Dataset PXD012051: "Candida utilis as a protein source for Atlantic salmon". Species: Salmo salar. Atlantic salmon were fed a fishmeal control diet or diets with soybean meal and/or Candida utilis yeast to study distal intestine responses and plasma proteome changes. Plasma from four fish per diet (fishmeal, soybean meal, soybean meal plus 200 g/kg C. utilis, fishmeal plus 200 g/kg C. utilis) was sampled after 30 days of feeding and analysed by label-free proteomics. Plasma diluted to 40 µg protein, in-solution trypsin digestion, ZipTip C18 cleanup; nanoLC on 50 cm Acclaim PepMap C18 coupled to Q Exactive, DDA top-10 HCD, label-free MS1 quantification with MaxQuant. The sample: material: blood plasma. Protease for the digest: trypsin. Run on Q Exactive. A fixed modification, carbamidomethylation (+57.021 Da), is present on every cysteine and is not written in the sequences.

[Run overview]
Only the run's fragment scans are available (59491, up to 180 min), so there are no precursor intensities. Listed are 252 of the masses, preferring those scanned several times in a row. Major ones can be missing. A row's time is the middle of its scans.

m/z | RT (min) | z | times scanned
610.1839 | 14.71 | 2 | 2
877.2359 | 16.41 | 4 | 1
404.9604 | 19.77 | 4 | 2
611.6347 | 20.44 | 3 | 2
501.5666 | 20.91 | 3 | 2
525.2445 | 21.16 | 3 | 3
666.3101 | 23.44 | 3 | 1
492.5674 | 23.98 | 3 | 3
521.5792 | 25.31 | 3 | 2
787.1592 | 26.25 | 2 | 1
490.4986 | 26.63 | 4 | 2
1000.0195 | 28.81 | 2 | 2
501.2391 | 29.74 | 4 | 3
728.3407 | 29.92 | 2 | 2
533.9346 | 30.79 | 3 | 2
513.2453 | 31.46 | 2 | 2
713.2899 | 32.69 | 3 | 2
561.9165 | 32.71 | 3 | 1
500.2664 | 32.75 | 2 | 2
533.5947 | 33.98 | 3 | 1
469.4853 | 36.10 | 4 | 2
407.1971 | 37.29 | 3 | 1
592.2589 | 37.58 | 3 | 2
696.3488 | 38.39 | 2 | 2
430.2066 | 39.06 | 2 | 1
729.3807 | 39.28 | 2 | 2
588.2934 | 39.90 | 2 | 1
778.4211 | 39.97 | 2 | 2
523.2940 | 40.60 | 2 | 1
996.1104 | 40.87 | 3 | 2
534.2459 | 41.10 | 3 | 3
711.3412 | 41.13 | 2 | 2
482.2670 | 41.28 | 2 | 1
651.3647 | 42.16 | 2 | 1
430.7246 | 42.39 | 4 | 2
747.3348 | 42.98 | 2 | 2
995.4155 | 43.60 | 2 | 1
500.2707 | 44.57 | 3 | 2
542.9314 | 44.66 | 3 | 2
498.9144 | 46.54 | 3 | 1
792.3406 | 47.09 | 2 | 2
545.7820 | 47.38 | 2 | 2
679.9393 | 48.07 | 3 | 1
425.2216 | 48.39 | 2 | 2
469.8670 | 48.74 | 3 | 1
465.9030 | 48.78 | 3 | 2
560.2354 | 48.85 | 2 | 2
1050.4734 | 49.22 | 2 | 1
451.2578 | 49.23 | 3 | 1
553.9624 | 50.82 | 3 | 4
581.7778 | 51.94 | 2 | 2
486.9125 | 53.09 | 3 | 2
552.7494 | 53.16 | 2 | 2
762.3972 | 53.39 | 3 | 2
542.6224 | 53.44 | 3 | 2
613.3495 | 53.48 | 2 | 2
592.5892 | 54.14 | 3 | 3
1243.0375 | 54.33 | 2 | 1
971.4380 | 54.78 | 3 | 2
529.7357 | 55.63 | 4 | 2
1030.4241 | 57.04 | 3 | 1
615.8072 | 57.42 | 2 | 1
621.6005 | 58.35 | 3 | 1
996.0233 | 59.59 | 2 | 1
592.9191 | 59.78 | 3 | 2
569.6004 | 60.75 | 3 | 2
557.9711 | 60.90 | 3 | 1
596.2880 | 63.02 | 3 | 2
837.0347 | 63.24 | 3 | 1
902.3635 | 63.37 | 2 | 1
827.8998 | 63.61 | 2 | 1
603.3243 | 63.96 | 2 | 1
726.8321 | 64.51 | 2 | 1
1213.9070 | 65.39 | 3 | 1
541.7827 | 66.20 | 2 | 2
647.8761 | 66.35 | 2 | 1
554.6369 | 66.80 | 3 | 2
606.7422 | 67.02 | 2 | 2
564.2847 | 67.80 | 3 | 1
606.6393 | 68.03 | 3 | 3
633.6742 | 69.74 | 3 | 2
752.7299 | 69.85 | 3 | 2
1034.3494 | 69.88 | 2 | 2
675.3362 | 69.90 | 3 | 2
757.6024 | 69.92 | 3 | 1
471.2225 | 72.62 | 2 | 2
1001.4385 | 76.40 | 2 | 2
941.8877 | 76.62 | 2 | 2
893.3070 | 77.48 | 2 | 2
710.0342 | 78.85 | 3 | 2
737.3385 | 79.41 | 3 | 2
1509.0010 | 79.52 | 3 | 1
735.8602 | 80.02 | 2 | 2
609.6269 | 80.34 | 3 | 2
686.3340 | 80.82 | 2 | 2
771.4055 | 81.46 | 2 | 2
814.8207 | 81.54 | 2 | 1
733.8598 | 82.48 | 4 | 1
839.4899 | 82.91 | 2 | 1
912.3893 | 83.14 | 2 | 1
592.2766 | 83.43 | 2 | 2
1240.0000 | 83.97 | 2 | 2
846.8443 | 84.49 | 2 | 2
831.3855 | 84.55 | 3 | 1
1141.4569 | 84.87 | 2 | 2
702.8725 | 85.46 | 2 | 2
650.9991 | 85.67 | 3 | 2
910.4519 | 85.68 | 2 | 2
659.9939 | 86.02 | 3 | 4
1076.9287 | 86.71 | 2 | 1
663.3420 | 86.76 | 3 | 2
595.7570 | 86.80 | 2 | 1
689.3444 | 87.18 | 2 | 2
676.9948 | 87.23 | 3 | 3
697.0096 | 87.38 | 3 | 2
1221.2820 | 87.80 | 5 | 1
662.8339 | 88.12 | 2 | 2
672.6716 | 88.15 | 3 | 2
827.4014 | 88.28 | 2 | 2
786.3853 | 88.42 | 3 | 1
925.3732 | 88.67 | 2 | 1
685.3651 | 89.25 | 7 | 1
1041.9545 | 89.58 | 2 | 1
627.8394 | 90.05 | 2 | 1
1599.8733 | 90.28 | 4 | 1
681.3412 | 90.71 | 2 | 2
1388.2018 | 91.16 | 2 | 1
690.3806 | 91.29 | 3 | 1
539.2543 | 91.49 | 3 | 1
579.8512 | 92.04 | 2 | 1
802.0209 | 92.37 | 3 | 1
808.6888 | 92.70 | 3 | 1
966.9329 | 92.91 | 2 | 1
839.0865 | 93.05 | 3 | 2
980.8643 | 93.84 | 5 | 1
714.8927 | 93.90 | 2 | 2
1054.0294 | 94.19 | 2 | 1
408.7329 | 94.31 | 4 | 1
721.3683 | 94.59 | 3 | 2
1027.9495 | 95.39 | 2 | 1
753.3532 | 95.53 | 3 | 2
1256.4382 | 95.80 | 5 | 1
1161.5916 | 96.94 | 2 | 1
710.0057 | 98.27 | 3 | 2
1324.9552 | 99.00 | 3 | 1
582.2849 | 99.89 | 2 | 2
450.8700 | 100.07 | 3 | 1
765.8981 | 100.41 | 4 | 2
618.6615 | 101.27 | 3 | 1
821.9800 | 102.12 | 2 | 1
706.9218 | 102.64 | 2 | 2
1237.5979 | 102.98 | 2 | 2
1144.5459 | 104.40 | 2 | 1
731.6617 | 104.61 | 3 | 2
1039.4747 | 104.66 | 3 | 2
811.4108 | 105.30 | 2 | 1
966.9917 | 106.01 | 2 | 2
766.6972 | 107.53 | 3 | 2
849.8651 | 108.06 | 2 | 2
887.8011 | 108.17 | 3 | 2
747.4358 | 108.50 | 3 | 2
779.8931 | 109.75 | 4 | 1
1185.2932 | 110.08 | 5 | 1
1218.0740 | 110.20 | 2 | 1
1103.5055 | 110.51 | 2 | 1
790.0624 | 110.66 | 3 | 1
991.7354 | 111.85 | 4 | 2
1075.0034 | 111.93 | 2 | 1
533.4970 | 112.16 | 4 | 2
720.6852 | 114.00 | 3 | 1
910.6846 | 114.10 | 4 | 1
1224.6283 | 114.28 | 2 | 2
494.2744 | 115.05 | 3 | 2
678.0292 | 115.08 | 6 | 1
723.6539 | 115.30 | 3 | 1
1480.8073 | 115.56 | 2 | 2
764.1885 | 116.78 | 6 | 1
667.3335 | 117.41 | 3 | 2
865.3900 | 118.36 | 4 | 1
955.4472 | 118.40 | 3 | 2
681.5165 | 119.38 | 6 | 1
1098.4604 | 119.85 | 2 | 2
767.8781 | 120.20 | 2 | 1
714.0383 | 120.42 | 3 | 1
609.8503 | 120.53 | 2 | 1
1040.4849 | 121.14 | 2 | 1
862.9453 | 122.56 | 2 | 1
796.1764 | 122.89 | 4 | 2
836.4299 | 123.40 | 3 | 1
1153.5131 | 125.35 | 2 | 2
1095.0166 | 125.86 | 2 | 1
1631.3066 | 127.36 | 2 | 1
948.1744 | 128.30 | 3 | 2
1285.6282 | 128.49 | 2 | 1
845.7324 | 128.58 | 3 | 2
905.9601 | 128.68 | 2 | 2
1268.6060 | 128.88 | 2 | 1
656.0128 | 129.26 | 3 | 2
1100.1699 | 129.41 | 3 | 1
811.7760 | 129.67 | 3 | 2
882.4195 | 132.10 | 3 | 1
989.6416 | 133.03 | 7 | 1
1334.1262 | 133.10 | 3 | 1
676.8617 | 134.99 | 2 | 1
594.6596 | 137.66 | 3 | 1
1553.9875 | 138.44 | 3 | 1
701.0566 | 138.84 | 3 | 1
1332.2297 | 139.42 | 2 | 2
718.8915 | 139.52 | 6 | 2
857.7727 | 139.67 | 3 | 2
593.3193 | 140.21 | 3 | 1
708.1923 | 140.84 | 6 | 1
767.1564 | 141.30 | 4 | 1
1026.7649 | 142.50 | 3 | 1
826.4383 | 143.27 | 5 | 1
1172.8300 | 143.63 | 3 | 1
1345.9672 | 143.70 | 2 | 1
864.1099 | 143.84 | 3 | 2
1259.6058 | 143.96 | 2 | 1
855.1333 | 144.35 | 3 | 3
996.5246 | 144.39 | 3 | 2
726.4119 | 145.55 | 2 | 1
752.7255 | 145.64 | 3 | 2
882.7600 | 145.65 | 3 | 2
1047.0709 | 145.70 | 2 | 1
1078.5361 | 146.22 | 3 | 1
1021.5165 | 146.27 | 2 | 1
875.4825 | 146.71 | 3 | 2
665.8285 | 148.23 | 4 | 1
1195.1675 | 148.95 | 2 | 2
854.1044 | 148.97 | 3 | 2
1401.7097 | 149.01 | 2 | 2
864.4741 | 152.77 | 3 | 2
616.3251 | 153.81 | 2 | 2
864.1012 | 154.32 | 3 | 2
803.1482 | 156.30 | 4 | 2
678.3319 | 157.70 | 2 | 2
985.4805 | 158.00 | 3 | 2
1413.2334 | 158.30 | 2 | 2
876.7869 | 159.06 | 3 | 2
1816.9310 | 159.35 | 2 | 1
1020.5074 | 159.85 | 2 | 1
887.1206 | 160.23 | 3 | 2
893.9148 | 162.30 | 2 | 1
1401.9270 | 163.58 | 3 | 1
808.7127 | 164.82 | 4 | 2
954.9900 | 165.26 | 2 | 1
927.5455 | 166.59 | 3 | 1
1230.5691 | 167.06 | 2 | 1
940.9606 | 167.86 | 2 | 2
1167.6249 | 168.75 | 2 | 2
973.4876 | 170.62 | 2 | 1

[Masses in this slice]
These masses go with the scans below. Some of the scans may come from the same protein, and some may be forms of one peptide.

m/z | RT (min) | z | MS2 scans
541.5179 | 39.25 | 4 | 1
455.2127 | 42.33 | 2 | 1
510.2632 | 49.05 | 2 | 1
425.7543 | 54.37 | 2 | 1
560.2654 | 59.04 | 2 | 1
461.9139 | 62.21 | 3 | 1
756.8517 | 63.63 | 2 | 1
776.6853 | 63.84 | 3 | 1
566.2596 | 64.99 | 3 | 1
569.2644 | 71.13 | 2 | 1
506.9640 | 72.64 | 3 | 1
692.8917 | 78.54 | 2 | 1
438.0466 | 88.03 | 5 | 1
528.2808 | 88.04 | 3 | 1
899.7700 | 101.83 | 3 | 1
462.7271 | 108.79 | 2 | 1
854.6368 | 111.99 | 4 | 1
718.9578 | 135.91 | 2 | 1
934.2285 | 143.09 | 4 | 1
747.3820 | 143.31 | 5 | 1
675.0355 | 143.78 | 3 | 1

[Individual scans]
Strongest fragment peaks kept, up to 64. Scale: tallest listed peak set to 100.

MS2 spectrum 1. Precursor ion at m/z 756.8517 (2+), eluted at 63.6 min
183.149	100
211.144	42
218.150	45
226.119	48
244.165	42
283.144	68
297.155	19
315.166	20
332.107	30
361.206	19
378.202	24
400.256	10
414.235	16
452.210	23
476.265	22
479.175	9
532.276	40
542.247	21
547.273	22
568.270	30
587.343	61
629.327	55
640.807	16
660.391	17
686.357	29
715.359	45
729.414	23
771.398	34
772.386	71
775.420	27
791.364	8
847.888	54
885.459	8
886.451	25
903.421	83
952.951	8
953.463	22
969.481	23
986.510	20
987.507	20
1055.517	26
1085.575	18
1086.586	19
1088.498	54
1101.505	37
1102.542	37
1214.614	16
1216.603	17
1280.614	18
Labelled peaks: 378.20 (y3 +PYV) | 532.28 (y5 +PG) | 629.33 (y6 +P) | 686.36 (y7 +G) | 1280.61 (y12) | 640.81 (y12^2+)
Match: MTPQMTHGPPGPYV (0.90)

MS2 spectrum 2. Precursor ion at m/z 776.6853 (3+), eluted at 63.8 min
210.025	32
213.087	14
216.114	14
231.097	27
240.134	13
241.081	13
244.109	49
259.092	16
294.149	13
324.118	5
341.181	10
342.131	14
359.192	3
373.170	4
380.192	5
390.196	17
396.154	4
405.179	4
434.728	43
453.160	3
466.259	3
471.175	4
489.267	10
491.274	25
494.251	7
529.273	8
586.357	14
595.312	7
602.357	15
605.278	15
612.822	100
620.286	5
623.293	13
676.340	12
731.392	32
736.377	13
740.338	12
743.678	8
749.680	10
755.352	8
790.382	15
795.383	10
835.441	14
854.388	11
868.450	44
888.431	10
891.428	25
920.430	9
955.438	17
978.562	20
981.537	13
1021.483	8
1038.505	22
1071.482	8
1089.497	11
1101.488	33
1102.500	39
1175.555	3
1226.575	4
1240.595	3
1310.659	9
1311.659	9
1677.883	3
Labelled peaks: 294.15 (y2 +M(ox)K) | 740.34 (y6) | 854.39 (y7 +N) | 955.44 (y8 +T) | 1102.50 (y9 +F) | 620.29 (y10^2+ +H) | 920.43 (y15^2+) | 259.09 (b2 +EE) | 1089.50 (b9) | 1226.58 (b10 +H) | 405.18 (y3-NH3) | 529.27 (y5-CH4SO) | 676.34 (y6-CH4SO) | 790.38 (y7-CH4SO) | 891.43 (y8-CH4SO) | 1038.51 (y9-CH4SO) | 1175.56 (y10-CH4SO) | 241.08 (b2-H2O) | 342.13 (b3-H2O) | 471.18 (b4-H2O) | 1071.48 (b9-H2O) | 605.28 (b10-NH3^2+) | 231.10 (a2) | 755.35 (p-CH4SO^3+) | 341.18 (internal TEK-H2O) | 359.19 (internal TEK) | 396.15 (internal EEH)
Match: EETEKTIEEHFTNFGNQM(ox)K (0.90)

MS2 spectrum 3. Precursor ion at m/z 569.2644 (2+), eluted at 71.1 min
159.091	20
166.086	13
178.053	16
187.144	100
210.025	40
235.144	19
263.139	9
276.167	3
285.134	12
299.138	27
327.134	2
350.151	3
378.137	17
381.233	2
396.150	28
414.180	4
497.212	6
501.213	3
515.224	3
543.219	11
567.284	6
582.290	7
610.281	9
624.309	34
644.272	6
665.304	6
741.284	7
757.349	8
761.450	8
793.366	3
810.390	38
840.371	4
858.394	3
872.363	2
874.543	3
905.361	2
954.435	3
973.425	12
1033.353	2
Labelled peaks: 166.09 (y1 +F) | 665.30 (y5) | 610.28 (b5) | 757.35 (b6 +F) | 858.39 (b7 +T) | 954.44 (b8-H2O) | 187.14 (a2) | 582.29 (a5) | 378.14 (internal EEH-H2O) | 396.15 (internal EEH) | 515.22 (internal EHFT) | 543.22 (internal EEHF)
Match: TIEEHFTNF (0.85)

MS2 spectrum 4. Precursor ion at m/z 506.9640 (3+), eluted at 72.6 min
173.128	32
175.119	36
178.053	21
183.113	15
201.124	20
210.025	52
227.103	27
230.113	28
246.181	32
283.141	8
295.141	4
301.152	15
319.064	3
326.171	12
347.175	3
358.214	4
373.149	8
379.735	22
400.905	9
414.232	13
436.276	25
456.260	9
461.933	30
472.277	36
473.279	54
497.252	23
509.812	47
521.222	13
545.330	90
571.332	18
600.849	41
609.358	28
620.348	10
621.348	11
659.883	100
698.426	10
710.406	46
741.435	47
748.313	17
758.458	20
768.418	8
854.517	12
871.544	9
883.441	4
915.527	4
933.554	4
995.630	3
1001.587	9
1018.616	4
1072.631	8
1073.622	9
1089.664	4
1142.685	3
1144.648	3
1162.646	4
Labelled peaks: 175.12 (y1 +R) | 758.46 (y7) | 379.74 (y7^2+) | 871.54 (y8 +I) | 436.28 (y8^2+) | 1018.62 (y9 +F) | 509.81 (y9^2+) | 545.33 (y10^2+ +A) | 609.36 (y11^2+ +Q) | 659.88 (y12^2+ +T) | 710.41 (y13^2+ +T) | 201.12 (b2 +VT) | 571.33 (y5-NH3) | 741.44 (y7-NH3) | 854.52 (y8-NH3) | 1001.59 (y9-NH3) | 1072.63 (y10-NH3) | 600.85 (y11-NH3^2+) | 183.11 (b2-H2O) | 173.13 (a2) | 230.11 (internal TQ) | 283.14 (internal TQA-H2O) | 301.15 (internal TQA)
Match: VTTQAFIGLSGLRR (0.99)

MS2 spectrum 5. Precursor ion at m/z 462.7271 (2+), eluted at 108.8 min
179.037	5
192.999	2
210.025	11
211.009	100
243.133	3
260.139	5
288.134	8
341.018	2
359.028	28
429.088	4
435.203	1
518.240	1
Labelled peaks: nothing assigned
Match: unassigned

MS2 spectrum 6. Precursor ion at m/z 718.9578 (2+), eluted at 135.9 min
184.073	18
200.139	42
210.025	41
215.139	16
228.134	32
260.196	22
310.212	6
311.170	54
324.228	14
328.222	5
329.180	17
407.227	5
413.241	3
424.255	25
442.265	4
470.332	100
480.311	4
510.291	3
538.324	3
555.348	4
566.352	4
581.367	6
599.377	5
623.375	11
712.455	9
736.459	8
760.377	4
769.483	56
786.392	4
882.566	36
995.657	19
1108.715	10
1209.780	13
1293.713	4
Labelled peaks: 260.20 (y2 +LK) | 470.33 (y4 +PL) | 599.38 (y5 +E) | 712.46 (y6 +L) | 769.48 (y7 +G) | 882.57 (y8 +L) | 995.66 (y9 +L) | 1108.72 (y10 +L) | 1209.78 (y11 +T) | 228.13 (b2 +NL) | 329.18 (b3 +T) | 442.27 (b4 +L) | 555.35 (b5 +L) | 581.37 (y5-H2O) | 311.17 (b3-H2O) | 424.26 (b4-H2O) | 538.32 (b5-NH3) | 200.14 (a2) | 215.14 (internal LT) | 310.21 (internal LTL-H2O) | 324.23 (internal PLL) | 328.22 (internal LTL) | 413.24 (internal LGLE)
Match: NLTLLLGLEPLLK (0.99)

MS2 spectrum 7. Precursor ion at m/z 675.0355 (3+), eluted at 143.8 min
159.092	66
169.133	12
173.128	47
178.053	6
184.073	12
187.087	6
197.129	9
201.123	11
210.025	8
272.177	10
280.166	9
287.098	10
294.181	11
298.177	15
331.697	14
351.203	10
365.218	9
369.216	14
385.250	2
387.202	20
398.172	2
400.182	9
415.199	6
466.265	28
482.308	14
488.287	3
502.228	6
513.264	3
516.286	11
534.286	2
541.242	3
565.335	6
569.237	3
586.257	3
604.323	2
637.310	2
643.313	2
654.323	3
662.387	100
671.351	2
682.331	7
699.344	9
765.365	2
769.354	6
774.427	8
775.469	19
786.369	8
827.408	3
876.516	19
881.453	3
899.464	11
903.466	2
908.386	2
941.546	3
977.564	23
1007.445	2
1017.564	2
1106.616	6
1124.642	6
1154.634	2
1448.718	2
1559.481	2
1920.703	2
Labelled peaks: 294.18 (y2 +FK) | 365.22 (y3 +A) | 466.27 (y4 +T) | 565.34 (y5 +V) | 662.39 (y6 +P) | 331.70 (y6^2+) | 775.47 (y7 +L) | 876.52 (y8 +T) | 977.56 (y9 +T) | 1124.64 (y10 +F) | 201.12 (b2 +SL) | 387.20 (b3 +W) | 786.37 (b7) | 899.46 (b8 +L) | 1106.62 (y10-H2O) | 903.47 (y16-NH3^2+) | 654.32 (b6-H2O) | 769.35 (b7-NH3) | 881.45 (b8-H2O) | 173.13 (a2) | 169.13 (internal PV-CO) | 197.13 (internal PV) | 280.17 (internal PVT-H2O) | 287.10 (internal DGN) | 298.18 (internal PVT) | 369.22 (internal PVTA) | 400.18 (internal LDGN) | 415.20 (internal WLD) | 159.09 (Imm-W)
Match: SLWLDGNLFTTLPVTAFK (0.99)

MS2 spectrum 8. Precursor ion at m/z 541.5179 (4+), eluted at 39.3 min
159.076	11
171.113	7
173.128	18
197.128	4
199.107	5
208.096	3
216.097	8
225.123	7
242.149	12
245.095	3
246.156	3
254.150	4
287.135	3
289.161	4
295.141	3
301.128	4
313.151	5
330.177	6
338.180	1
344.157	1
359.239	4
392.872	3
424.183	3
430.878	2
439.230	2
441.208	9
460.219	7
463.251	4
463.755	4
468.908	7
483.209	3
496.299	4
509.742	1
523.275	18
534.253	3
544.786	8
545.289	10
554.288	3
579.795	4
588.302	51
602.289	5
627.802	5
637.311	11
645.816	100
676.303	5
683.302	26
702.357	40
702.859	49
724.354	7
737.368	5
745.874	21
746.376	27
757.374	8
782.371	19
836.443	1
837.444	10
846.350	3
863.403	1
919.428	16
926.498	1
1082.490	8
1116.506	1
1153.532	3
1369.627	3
Labelled peaks: 289.16 (y2 +NR) | 523.28 (y4 +PH) | 683.30 (y5 +C) | 782.37 (y6 +V) | 919.43 (y7 +H) | 460.22 (y7^2+) | 1082.49 (y8 +Y) | 1153.53 (y9 +A) | 242.15 (b2 +LQ) | 554.29 (b5 +PTN) | 676.30 (y11-NH3^2+) | 225.12 (b2-NH3) | 287.14 (internal NTA) | 295.14 (internal PTN-H2O) | 313.15 (internal PTN) | 344.16 (internal TNQ) | 441.21 (internal QPTN)
Match: LQPTNQINTAYHVCPHNR (0.99)

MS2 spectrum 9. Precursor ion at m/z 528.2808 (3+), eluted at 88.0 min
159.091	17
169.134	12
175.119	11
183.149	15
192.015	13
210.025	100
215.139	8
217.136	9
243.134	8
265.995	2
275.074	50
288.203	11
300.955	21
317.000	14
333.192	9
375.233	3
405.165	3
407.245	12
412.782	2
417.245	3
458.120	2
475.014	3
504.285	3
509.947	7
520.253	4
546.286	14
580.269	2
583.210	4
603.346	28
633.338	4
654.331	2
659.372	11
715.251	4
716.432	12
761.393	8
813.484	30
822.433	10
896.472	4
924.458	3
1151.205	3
Labelled peaks: 175.12 (y1 +R) | 288.20 (y2 +L) | 417.25 (y3 +E) | 546.29 (y4 +E) | 659.37 (y5 +L) | 822.43 (y6 +Y) | 520.25 (b4) | 633.34 (b5 +L) | 761.39 (b6 +Q) | 924.46 (b7 +Y)
Match: TFRDLQYLEELR (0.99)

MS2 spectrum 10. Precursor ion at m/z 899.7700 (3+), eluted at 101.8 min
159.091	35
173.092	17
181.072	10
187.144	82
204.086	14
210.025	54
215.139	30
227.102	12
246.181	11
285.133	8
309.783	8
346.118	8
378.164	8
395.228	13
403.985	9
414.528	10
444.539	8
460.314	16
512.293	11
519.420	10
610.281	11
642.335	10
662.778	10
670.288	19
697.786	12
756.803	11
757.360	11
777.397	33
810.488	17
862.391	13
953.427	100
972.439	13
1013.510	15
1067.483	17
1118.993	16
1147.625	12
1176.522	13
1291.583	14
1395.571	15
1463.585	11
Labelled peaks: 246.18 (y2 +VK) | 460.31 (y4 +LT) | 777.40 (y7 +SDD) | 1147.63 (y10 +KEL) | 215.14 (b2 +TI) | 610.28 (b5 +EEH) | 757.36 (b6 +F) | 972.44 (b8 +TN) | 1176.52 (b10 +FG) | 1118.99 (b19^2+) | 187.14 (a2)
Match: TIEEHFTNFGNQMKELSDDLTVK isolated at M+1 (0.90)

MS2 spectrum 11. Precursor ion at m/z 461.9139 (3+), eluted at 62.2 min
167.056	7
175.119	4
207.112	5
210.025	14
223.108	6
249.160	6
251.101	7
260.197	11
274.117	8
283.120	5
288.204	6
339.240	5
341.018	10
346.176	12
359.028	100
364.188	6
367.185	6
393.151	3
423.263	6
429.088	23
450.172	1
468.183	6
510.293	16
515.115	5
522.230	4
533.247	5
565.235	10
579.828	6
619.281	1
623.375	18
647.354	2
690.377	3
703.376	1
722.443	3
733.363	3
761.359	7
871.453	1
Labelled peaks: 260.20 (y2 +LK) | 423.26 (y3 +Y) | 510.29 (y4 +S) | 623.38 (y5 +L) | 722.44 (y6 +V) | 468.18 (b5) | 565.24 (b6 +P) | 283.12 (b6^2+) | 761.36 (b8 +PV) | 393.15 (b4-H2O) | 450.17 (b5-H2O) | 274.12 (b6-H2O^2+) | 733.36 (a8) | 346.18 (internal LSY-H2O) | 364.19 (internal LSY)
Match: GESHGPPVLSYLK (0.99)

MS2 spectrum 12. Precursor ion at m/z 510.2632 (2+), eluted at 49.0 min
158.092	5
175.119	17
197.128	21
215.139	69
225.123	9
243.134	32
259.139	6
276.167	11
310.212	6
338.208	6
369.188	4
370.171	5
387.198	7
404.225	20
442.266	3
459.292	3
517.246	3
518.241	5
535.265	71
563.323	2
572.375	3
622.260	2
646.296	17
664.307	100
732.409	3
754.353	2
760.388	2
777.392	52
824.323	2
Labelled peaks: 175.12 (y1 +R) | 276.17 (y2 +T) | 404.23 (y3 +Q) | 535.27 (y4 +M) | 664.31 (y5 +E) | 777.39 (y6 +I) | 243.13 (b2 +EL) | 158.09 (y1-NH3) | 259.14 (y2-NH3) | 387.20 (y3-NH3) | 518.24 (y4-NH3) | 646.30 (y5-H2O) | 225.12 (b2-H2O) | 338.21 (b3-H2O) | 215.14 (a2)
Match: ELIEMQTR (0.99)

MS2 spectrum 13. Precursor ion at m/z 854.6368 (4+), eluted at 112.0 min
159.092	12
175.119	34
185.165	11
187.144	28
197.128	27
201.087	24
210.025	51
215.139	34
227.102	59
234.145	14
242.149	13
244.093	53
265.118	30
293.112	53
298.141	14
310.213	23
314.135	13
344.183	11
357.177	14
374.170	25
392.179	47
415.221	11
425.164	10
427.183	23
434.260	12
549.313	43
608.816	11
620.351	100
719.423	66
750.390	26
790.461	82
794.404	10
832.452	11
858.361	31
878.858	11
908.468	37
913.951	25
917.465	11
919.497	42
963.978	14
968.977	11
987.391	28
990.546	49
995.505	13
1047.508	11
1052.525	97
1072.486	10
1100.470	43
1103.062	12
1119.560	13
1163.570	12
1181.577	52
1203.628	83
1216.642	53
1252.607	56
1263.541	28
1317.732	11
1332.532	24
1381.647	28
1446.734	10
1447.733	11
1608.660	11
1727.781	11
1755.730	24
Labelled peaks: 175.12 (y1 +R) | 549.31 (y4 +NFL) | 620.35 (y5 +A) | 719.42 (y6 +V) | 790.46 (y7 +A) | 919.50 (y8 +E) | 990.55 (y9 +A) | 1119.56 (y10 +E) | 1216.64 (y11 +P) | 608.82 (y11^2+) | 858.36 (b8) | 987.39 (b9 +E) | 1100.47 (b10 +I) | 1263.54 (b11 +Y) | 1608.66 (b14 +CGQ) | 1755.73 (b15 +F) | 1072.49 (a10) | 242.15 (internal AVA) | 298.14 (internal PEA) | 314.14 (internal PES) | 374.17 (internal FPE) | 427.18 (internal EPEA)
Match: GASNRPCDEIYCGQFPESEPEAEAVANFLR isolated at M+2 (0.98)

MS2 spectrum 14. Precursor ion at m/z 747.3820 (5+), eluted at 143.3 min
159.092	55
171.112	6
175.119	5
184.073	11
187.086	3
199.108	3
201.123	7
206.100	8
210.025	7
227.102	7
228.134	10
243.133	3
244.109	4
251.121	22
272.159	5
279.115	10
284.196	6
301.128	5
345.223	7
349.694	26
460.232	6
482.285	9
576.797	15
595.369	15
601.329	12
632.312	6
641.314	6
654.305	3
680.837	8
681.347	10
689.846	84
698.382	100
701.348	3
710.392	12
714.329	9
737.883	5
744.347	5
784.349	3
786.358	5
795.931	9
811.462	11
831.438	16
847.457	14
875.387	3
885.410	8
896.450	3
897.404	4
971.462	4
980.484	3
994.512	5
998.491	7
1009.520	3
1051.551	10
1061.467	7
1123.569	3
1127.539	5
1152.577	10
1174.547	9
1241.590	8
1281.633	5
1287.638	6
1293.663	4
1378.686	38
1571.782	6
Labelled peaks: 175.12 (y1 +R) | 345.22 (y3 +GL) | 482.29 (y4 +H) | 595.37 (y5 +L) | 710.39 (y6 +D) | 847.46 (y7 +H) | 994.51 (y8 +F) | 1051.55 (y9 +G) | 1152.58 (y10 +T) | 576.80 (y10^2+) | 1281.63 (y11 +E) | 641.31 (y11^2+) | 1378.69 (y12 +P) | 689.85 (y12^2+) | 460.23 (y12^3+) | 795.93 (y14^2+ +VL) | 831.44 (y15^2+ +A) | 279.12 (b2 +MF) | 744.35 (b7) | 875.39 (b8 +M) | 1061.47 (b9 +W) | 1174.55 (b10 +L) | 1287.64 (b11 +L) | 701.35 (b12^2+ +N) | 1571.78 (b14 +LG) | 632.31 (y11-H2O^2+) | 680.84 (y12-H2O^2+) | 737.88 (y13-NH3^2+) | 971.46 (b17-NH3^2+) | 251.12 (a2) | 171.11 (internal GL) | 199.11 (internal PE-CO) | 201.12 (internal LS) | 227.10 (internal PE) | 228.13 (internal LN) | 244.11 (internal GW) | 272.16 (internal SLA) | 284.20 (internal LAV) | 301.13 (internal WN) | 159.09 (Imm-W)
Match: MFAGLSHMWLLNLGWNSLAVLPETGFHDLHGLR (0.99)

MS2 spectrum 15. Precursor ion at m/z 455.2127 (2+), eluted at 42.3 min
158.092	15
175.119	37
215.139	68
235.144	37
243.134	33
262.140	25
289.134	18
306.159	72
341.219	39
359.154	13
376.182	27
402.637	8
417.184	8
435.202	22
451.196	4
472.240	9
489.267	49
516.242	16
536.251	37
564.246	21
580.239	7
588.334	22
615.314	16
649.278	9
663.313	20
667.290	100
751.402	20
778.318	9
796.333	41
Labelled peaks: 175.12 (y1 +R) | 306.16 (y2 +M) | 435.20 (y3 +E) | 536.25 (y4 +T) | 667.29 (y5 +M) | 796.33 (y6 +E) | 243.13 (b2 +LE) | 158.09 (y1-NH3) | 289.13 (y2-NH3) | 649.28 (y5-H2O) | 778.32 (y6-H2O) | 215.14 (a2)
Match: LEMTEMR (0.99)
Likely interfering peptide: GVYVLNDK (2+, m/z 454.25): 262.14 (y2) | 376.18 (y3) | 489.27 (y4) | 588.33 (y5) | 751.40 (y6)

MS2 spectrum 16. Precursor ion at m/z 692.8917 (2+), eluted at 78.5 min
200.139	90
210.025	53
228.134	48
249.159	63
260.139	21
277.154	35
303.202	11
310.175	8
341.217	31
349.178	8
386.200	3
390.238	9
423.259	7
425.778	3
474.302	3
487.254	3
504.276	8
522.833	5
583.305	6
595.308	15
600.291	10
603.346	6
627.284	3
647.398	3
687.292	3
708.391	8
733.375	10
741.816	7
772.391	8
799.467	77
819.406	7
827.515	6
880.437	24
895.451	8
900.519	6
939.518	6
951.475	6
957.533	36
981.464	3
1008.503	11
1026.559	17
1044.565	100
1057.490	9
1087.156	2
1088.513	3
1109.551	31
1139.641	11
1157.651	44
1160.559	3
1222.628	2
Labelled peaks: 504.28 (y4) | 603.35 (y5 +V) | 799.47 (y7 +PV) | 900.52 (y8 +T) | 957.53 (y9 +G) | 1044.57 (y10 +S) | 1157.65 (y11 +L) | 228.13 (b2 +NL) | 341.22 (b3 +L) | 386.20 (y3-NH3) | 487.25 (y4-NH3) | 939.52 (y9-H2O) | 1026.56 (y10-H2O) | 1139.64 (y11-H2O) | 200.14 (a2)
Match: NLLSGTPVVTVER (0.99)

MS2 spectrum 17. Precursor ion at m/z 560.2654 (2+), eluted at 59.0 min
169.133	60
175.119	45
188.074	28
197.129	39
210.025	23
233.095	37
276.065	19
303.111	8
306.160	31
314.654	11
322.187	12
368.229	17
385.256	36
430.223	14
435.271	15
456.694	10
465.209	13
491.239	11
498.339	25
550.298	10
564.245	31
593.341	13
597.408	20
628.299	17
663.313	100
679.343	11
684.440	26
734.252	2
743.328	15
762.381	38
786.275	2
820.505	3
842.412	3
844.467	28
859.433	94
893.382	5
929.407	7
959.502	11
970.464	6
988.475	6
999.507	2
Labelled peaks: 175.12 (y1 +R) | 385.26 (y3 +PL) | 498.34 (y4 +L) | 597.41 (y5 +V) | 684.44 (y6 +S) | 844.47 (y7 +C) | 959.50 (y8 +D) | 276.07 (b2 +CD) | 368.23 (y3-NH3)
Match: CDCSVLPLR (0.98)
Likely interfering peptide: MEPVVEEMR (2+, m/z 560.26): 306.16 (y2) | 564.25 (y4) | 663.31 (y5) | 762.38 (y6) | 859.43 (y7) | 988.48 (y8)

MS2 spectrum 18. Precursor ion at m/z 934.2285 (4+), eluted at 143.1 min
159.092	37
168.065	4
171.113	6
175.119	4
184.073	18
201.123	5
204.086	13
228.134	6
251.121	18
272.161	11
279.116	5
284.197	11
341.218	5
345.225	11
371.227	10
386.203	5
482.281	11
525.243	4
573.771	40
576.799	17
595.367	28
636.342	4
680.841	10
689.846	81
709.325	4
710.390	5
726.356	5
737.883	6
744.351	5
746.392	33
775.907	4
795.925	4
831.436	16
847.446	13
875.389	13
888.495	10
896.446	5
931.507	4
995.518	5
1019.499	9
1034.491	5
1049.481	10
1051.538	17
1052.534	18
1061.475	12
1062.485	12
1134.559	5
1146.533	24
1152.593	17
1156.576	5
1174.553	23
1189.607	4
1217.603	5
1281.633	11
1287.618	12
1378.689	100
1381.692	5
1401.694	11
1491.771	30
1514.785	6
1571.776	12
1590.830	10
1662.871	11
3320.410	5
Labelled peaks: 175.12 (y1 +R) | 345.23 (y3 +GL) | 482.28 (y4 +H) | 595.37 (y5 +L) | 710.39 (y6 +D) | 847.45 (y7 +H) | 1051.54 (y9 +GF) | 1152.59 (y10 +T) | 576.80 (y10^2+) | 1281.63 (y11 +E) | 1378.69 (y12 +P) | 689.85 (y12^2+) | 1491.77 (y13 +L) | 746.39 (y13^2+) | 1590.83 (y14 +V) | 795.93 (y14^2+) | 831.44 (y15^2+ +A) | 931.51 (y17^2+ +SL) | 279.12 (b2 +MF) | 744.35 (b7) | 875.39 (b8 +M) | 1061.48 (b9 +W) | 1174.55 (b10 +L) | 1287.62 (b11 +L) | 1401.69 (b12 +N) | 1514.79 (b13 +L) | 1571.78 (b14 +G) | 1134.56 (y10-H2O) | 680.84 (y12-H2O^2+) | 737.88 (y13-NH3^2+) | 251.12 (a2) | 171.11 (internal GL) | 201.12 (internal LS) | 228.13 (internal LN) | 272.16 (internal SLA) | 284.20 (internal LAV) | 341.22 (internal LLN) | 371.23 (internal SLAV) | 386.20 (internal NSLA) | 159.09 (Imm-W) | 1052.53 (y9 M+1) | 1062.49 (b9 M+1)
Match: MFAGLSHMWLLNLGWNSLAVLPETGFHDLHGLR isolated at M+1 (0.90); else MFAGLSHMWLLNLGWN(deam)SLAVLPETGFHDLHGLR (0.10)
The extra dalton could be deamidation or an isotope peak.

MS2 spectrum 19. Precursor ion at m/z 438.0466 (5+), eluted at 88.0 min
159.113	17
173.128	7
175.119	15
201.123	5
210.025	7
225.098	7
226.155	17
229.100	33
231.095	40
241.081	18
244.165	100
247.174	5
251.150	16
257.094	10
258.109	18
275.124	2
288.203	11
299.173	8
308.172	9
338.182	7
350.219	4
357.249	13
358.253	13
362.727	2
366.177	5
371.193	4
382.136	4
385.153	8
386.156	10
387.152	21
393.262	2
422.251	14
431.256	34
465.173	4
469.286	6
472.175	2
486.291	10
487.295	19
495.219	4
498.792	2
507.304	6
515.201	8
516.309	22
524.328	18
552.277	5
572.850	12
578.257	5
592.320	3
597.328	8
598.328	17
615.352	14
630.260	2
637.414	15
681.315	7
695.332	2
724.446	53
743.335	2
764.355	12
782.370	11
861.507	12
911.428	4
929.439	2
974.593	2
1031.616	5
Labelled peaks: 175.12 (y1 +R) | 288.20 (y2 +L) | 524.33 (y4 +HV) | 637.41 (y5 +L) | 724.45 (y6 +S) | 362.73 (y6^2+) | 861.51 (y7 +H) | 431.26 (y7^2+) | 974.59 (y8 +L) | 1031.62 (y9 +G) | 516.31 (y9^2+) | 572.85 (y10^2+ +L) | 201.12 (b2 +LS) | 507.30 (y4-NH3) | 422.25 (y7-H2O^2+) | 173.13 (a2) | 308.17 (internal GLH) | 338.18 (internal LHS) | 350.22 (internal VLH) | 366.18 (internal LHD) | 382.14 (internal HDE) | 495.22 (internal LHDE)
Match: LSVLHDETFLGLHSLHVLR (0.99)

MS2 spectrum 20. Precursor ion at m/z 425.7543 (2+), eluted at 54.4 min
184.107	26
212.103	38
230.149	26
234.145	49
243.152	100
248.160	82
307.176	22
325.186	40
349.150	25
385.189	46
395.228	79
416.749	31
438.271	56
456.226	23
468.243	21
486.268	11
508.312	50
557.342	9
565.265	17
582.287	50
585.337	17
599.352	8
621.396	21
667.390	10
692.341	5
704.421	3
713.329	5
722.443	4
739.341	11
Labelled peaks: 248.16 (y2 +TK) | 395.23 (y3 +F) | 508.31 (y4 +L) | 621.40 (y5 +L) | 722.44 (y6 +T) | 230.15 (y2-H2O) | 212.10 (b2-H2O) | 325.19 (b3-H2O) | 438.27 (b4-H2O) | 585.34 (b5-H2O) | 416.75 (p-H2O^2+)
Match: QTLLFTK (0.99)

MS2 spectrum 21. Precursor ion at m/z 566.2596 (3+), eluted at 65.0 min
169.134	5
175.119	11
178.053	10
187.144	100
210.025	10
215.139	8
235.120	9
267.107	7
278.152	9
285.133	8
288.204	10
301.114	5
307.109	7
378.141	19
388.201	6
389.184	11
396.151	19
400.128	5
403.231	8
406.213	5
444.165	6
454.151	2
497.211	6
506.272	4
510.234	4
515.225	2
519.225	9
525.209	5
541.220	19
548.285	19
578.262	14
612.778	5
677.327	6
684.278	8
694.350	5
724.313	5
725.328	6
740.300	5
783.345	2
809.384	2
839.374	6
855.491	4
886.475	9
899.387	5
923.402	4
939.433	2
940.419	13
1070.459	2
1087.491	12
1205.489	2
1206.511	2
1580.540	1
Labelled peaks: 278.15 (y2 +MK) | 406.21 (y3 +Q) | 578.26 (y5 +GN(deam)) | 725.33 (y6 +F) | 839.37 (y7 +N) | 940.42 (y8 +T) | 1087.49 (y9 +F) | 612.78 (y10^2+ +H) | 215.14 (b2 +TI) | 388.20 (y3-H2O) | 389.18 (y3-NH3) | 923.40 (y8-NH3) | 1070.46 (y9-NH3) | 187.14 (a2) | 267.11 (internal EH) | 285.13 (internal HF) | 301.11 (internal GN(deam)Q) | 378.14 (internal EEH-H2O) | 396.15 (internal EEH) | 510.23 (internal FTNF) | 515.23 (internal EHFT)
Match: TIEEHFTNFGN(deam)QMK (0.98)

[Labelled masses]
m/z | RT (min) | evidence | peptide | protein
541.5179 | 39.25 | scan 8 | LQPTNQINTAYHVCPHNR | a variant or close relative of prozb
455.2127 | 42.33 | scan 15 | LEMTEMR | prozb
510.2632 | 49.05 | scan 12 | ELIEMQTR | Carboxypeptidase B2 (A0A1S3MQX7)
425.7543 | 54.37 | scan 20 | QTLLFTK | prozb
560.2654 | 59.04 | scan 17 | CDCSVLPLR | Insulin-like growth factor-binding protein complex acid labile subunit (A0A1S3S5X3)
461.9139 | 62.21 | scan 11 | GESHGPPVLSYLK | prozb
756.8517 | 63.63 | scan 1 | MTPQMTHGPPGPYV | prozb
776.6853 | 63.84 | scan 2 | EETEKTIEEHFTNFGNQM(ox)K | apoc1
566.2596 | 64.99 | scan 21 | TIEEHFTNFGN(deam)QMK | apoc1
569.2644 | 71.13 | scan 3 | TIEEHFTNF | apoc1
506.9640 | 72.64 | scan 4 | VTTQAFIGLSGLRR | Insulin-like growth factor-binding protein complex acid labile subunit (A0A1S3S5X3)
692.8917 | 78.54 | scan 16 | NLLSGTPVVTVER | a variant or close relative of prozb
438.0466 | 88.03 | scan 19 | LSVLHDETFLGLHSLHVLR | Insulin-like growth factor-binding protein complex acid labile subunit (A0A1S3S5X3)
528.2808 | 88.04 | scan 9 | TFRDLQYLEELR | Insulin-like growth factor-binding protein complex acid labile subunit (A0A1S3S5X3)
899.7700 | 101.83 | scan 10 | TIEEHFTNFGNQMKELSDDLTVK isolated at M+1 | apoc1
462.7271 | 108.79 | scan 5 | no label | -
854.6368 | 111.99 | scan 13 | GASNRPCDEIYCGQFPESEPEAEAVANFLR isolated at M+2 | Carboxypeptidase B2 (A0A1S3MQX7)
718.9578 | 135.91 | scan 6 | NLTLLLGLEPLLK | Ladderlectin (A0ABM3EDF1)
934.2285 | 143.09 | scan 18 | MFAGLSHMWLLNLGWNSLAVLPETGFHDLHGLR isolated at M+1 | a variant or close relative of Insulin-like growth factor-binding protein complex acid labile subunit (A0A1S3S5X3)
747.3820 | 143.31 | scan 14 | MFAGLSHMWLLNLGWNSLAVLPETGFHDLHGLR | a variant or close relative of Insulin-like growth factor-binding protein complex acid labile subunit (A0A1S3S5X3)
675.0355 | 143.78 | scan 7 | SLWLDGNLFTTLPVTAFK | Insulin-like growth factor-binding protein complex acid labile subunit (A0A1S3S5X3)

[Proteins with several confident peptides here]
- Scans 1, 8, 11, 15, 16 and 20: 6 peptides of Vitamin K-dependent protein Z (prozb, A0A1S3MXU2) or of its close relatives.
- Scans 2, 3, 10 and 21: 4 peptides of Apolipoprotein C-I (apoc1, A0A1S3N6L4). These scans cover residues 21-48 of its 87 residues.
- Scans 4, 7, 9, 14, 17, 18 and 19: 6 peptides of Insulin-like growth factor-binding protein complex acid labile subunit (LOC106607361, A0A1S3S5X3) or of its close relatives.
- Scans 12 and 13: 2 peptides of Carboxypeptidase B2 (LOC106574315, A0A1S3MQX7). These scans cover residues 101-108 and 269-298 of its 427 residues.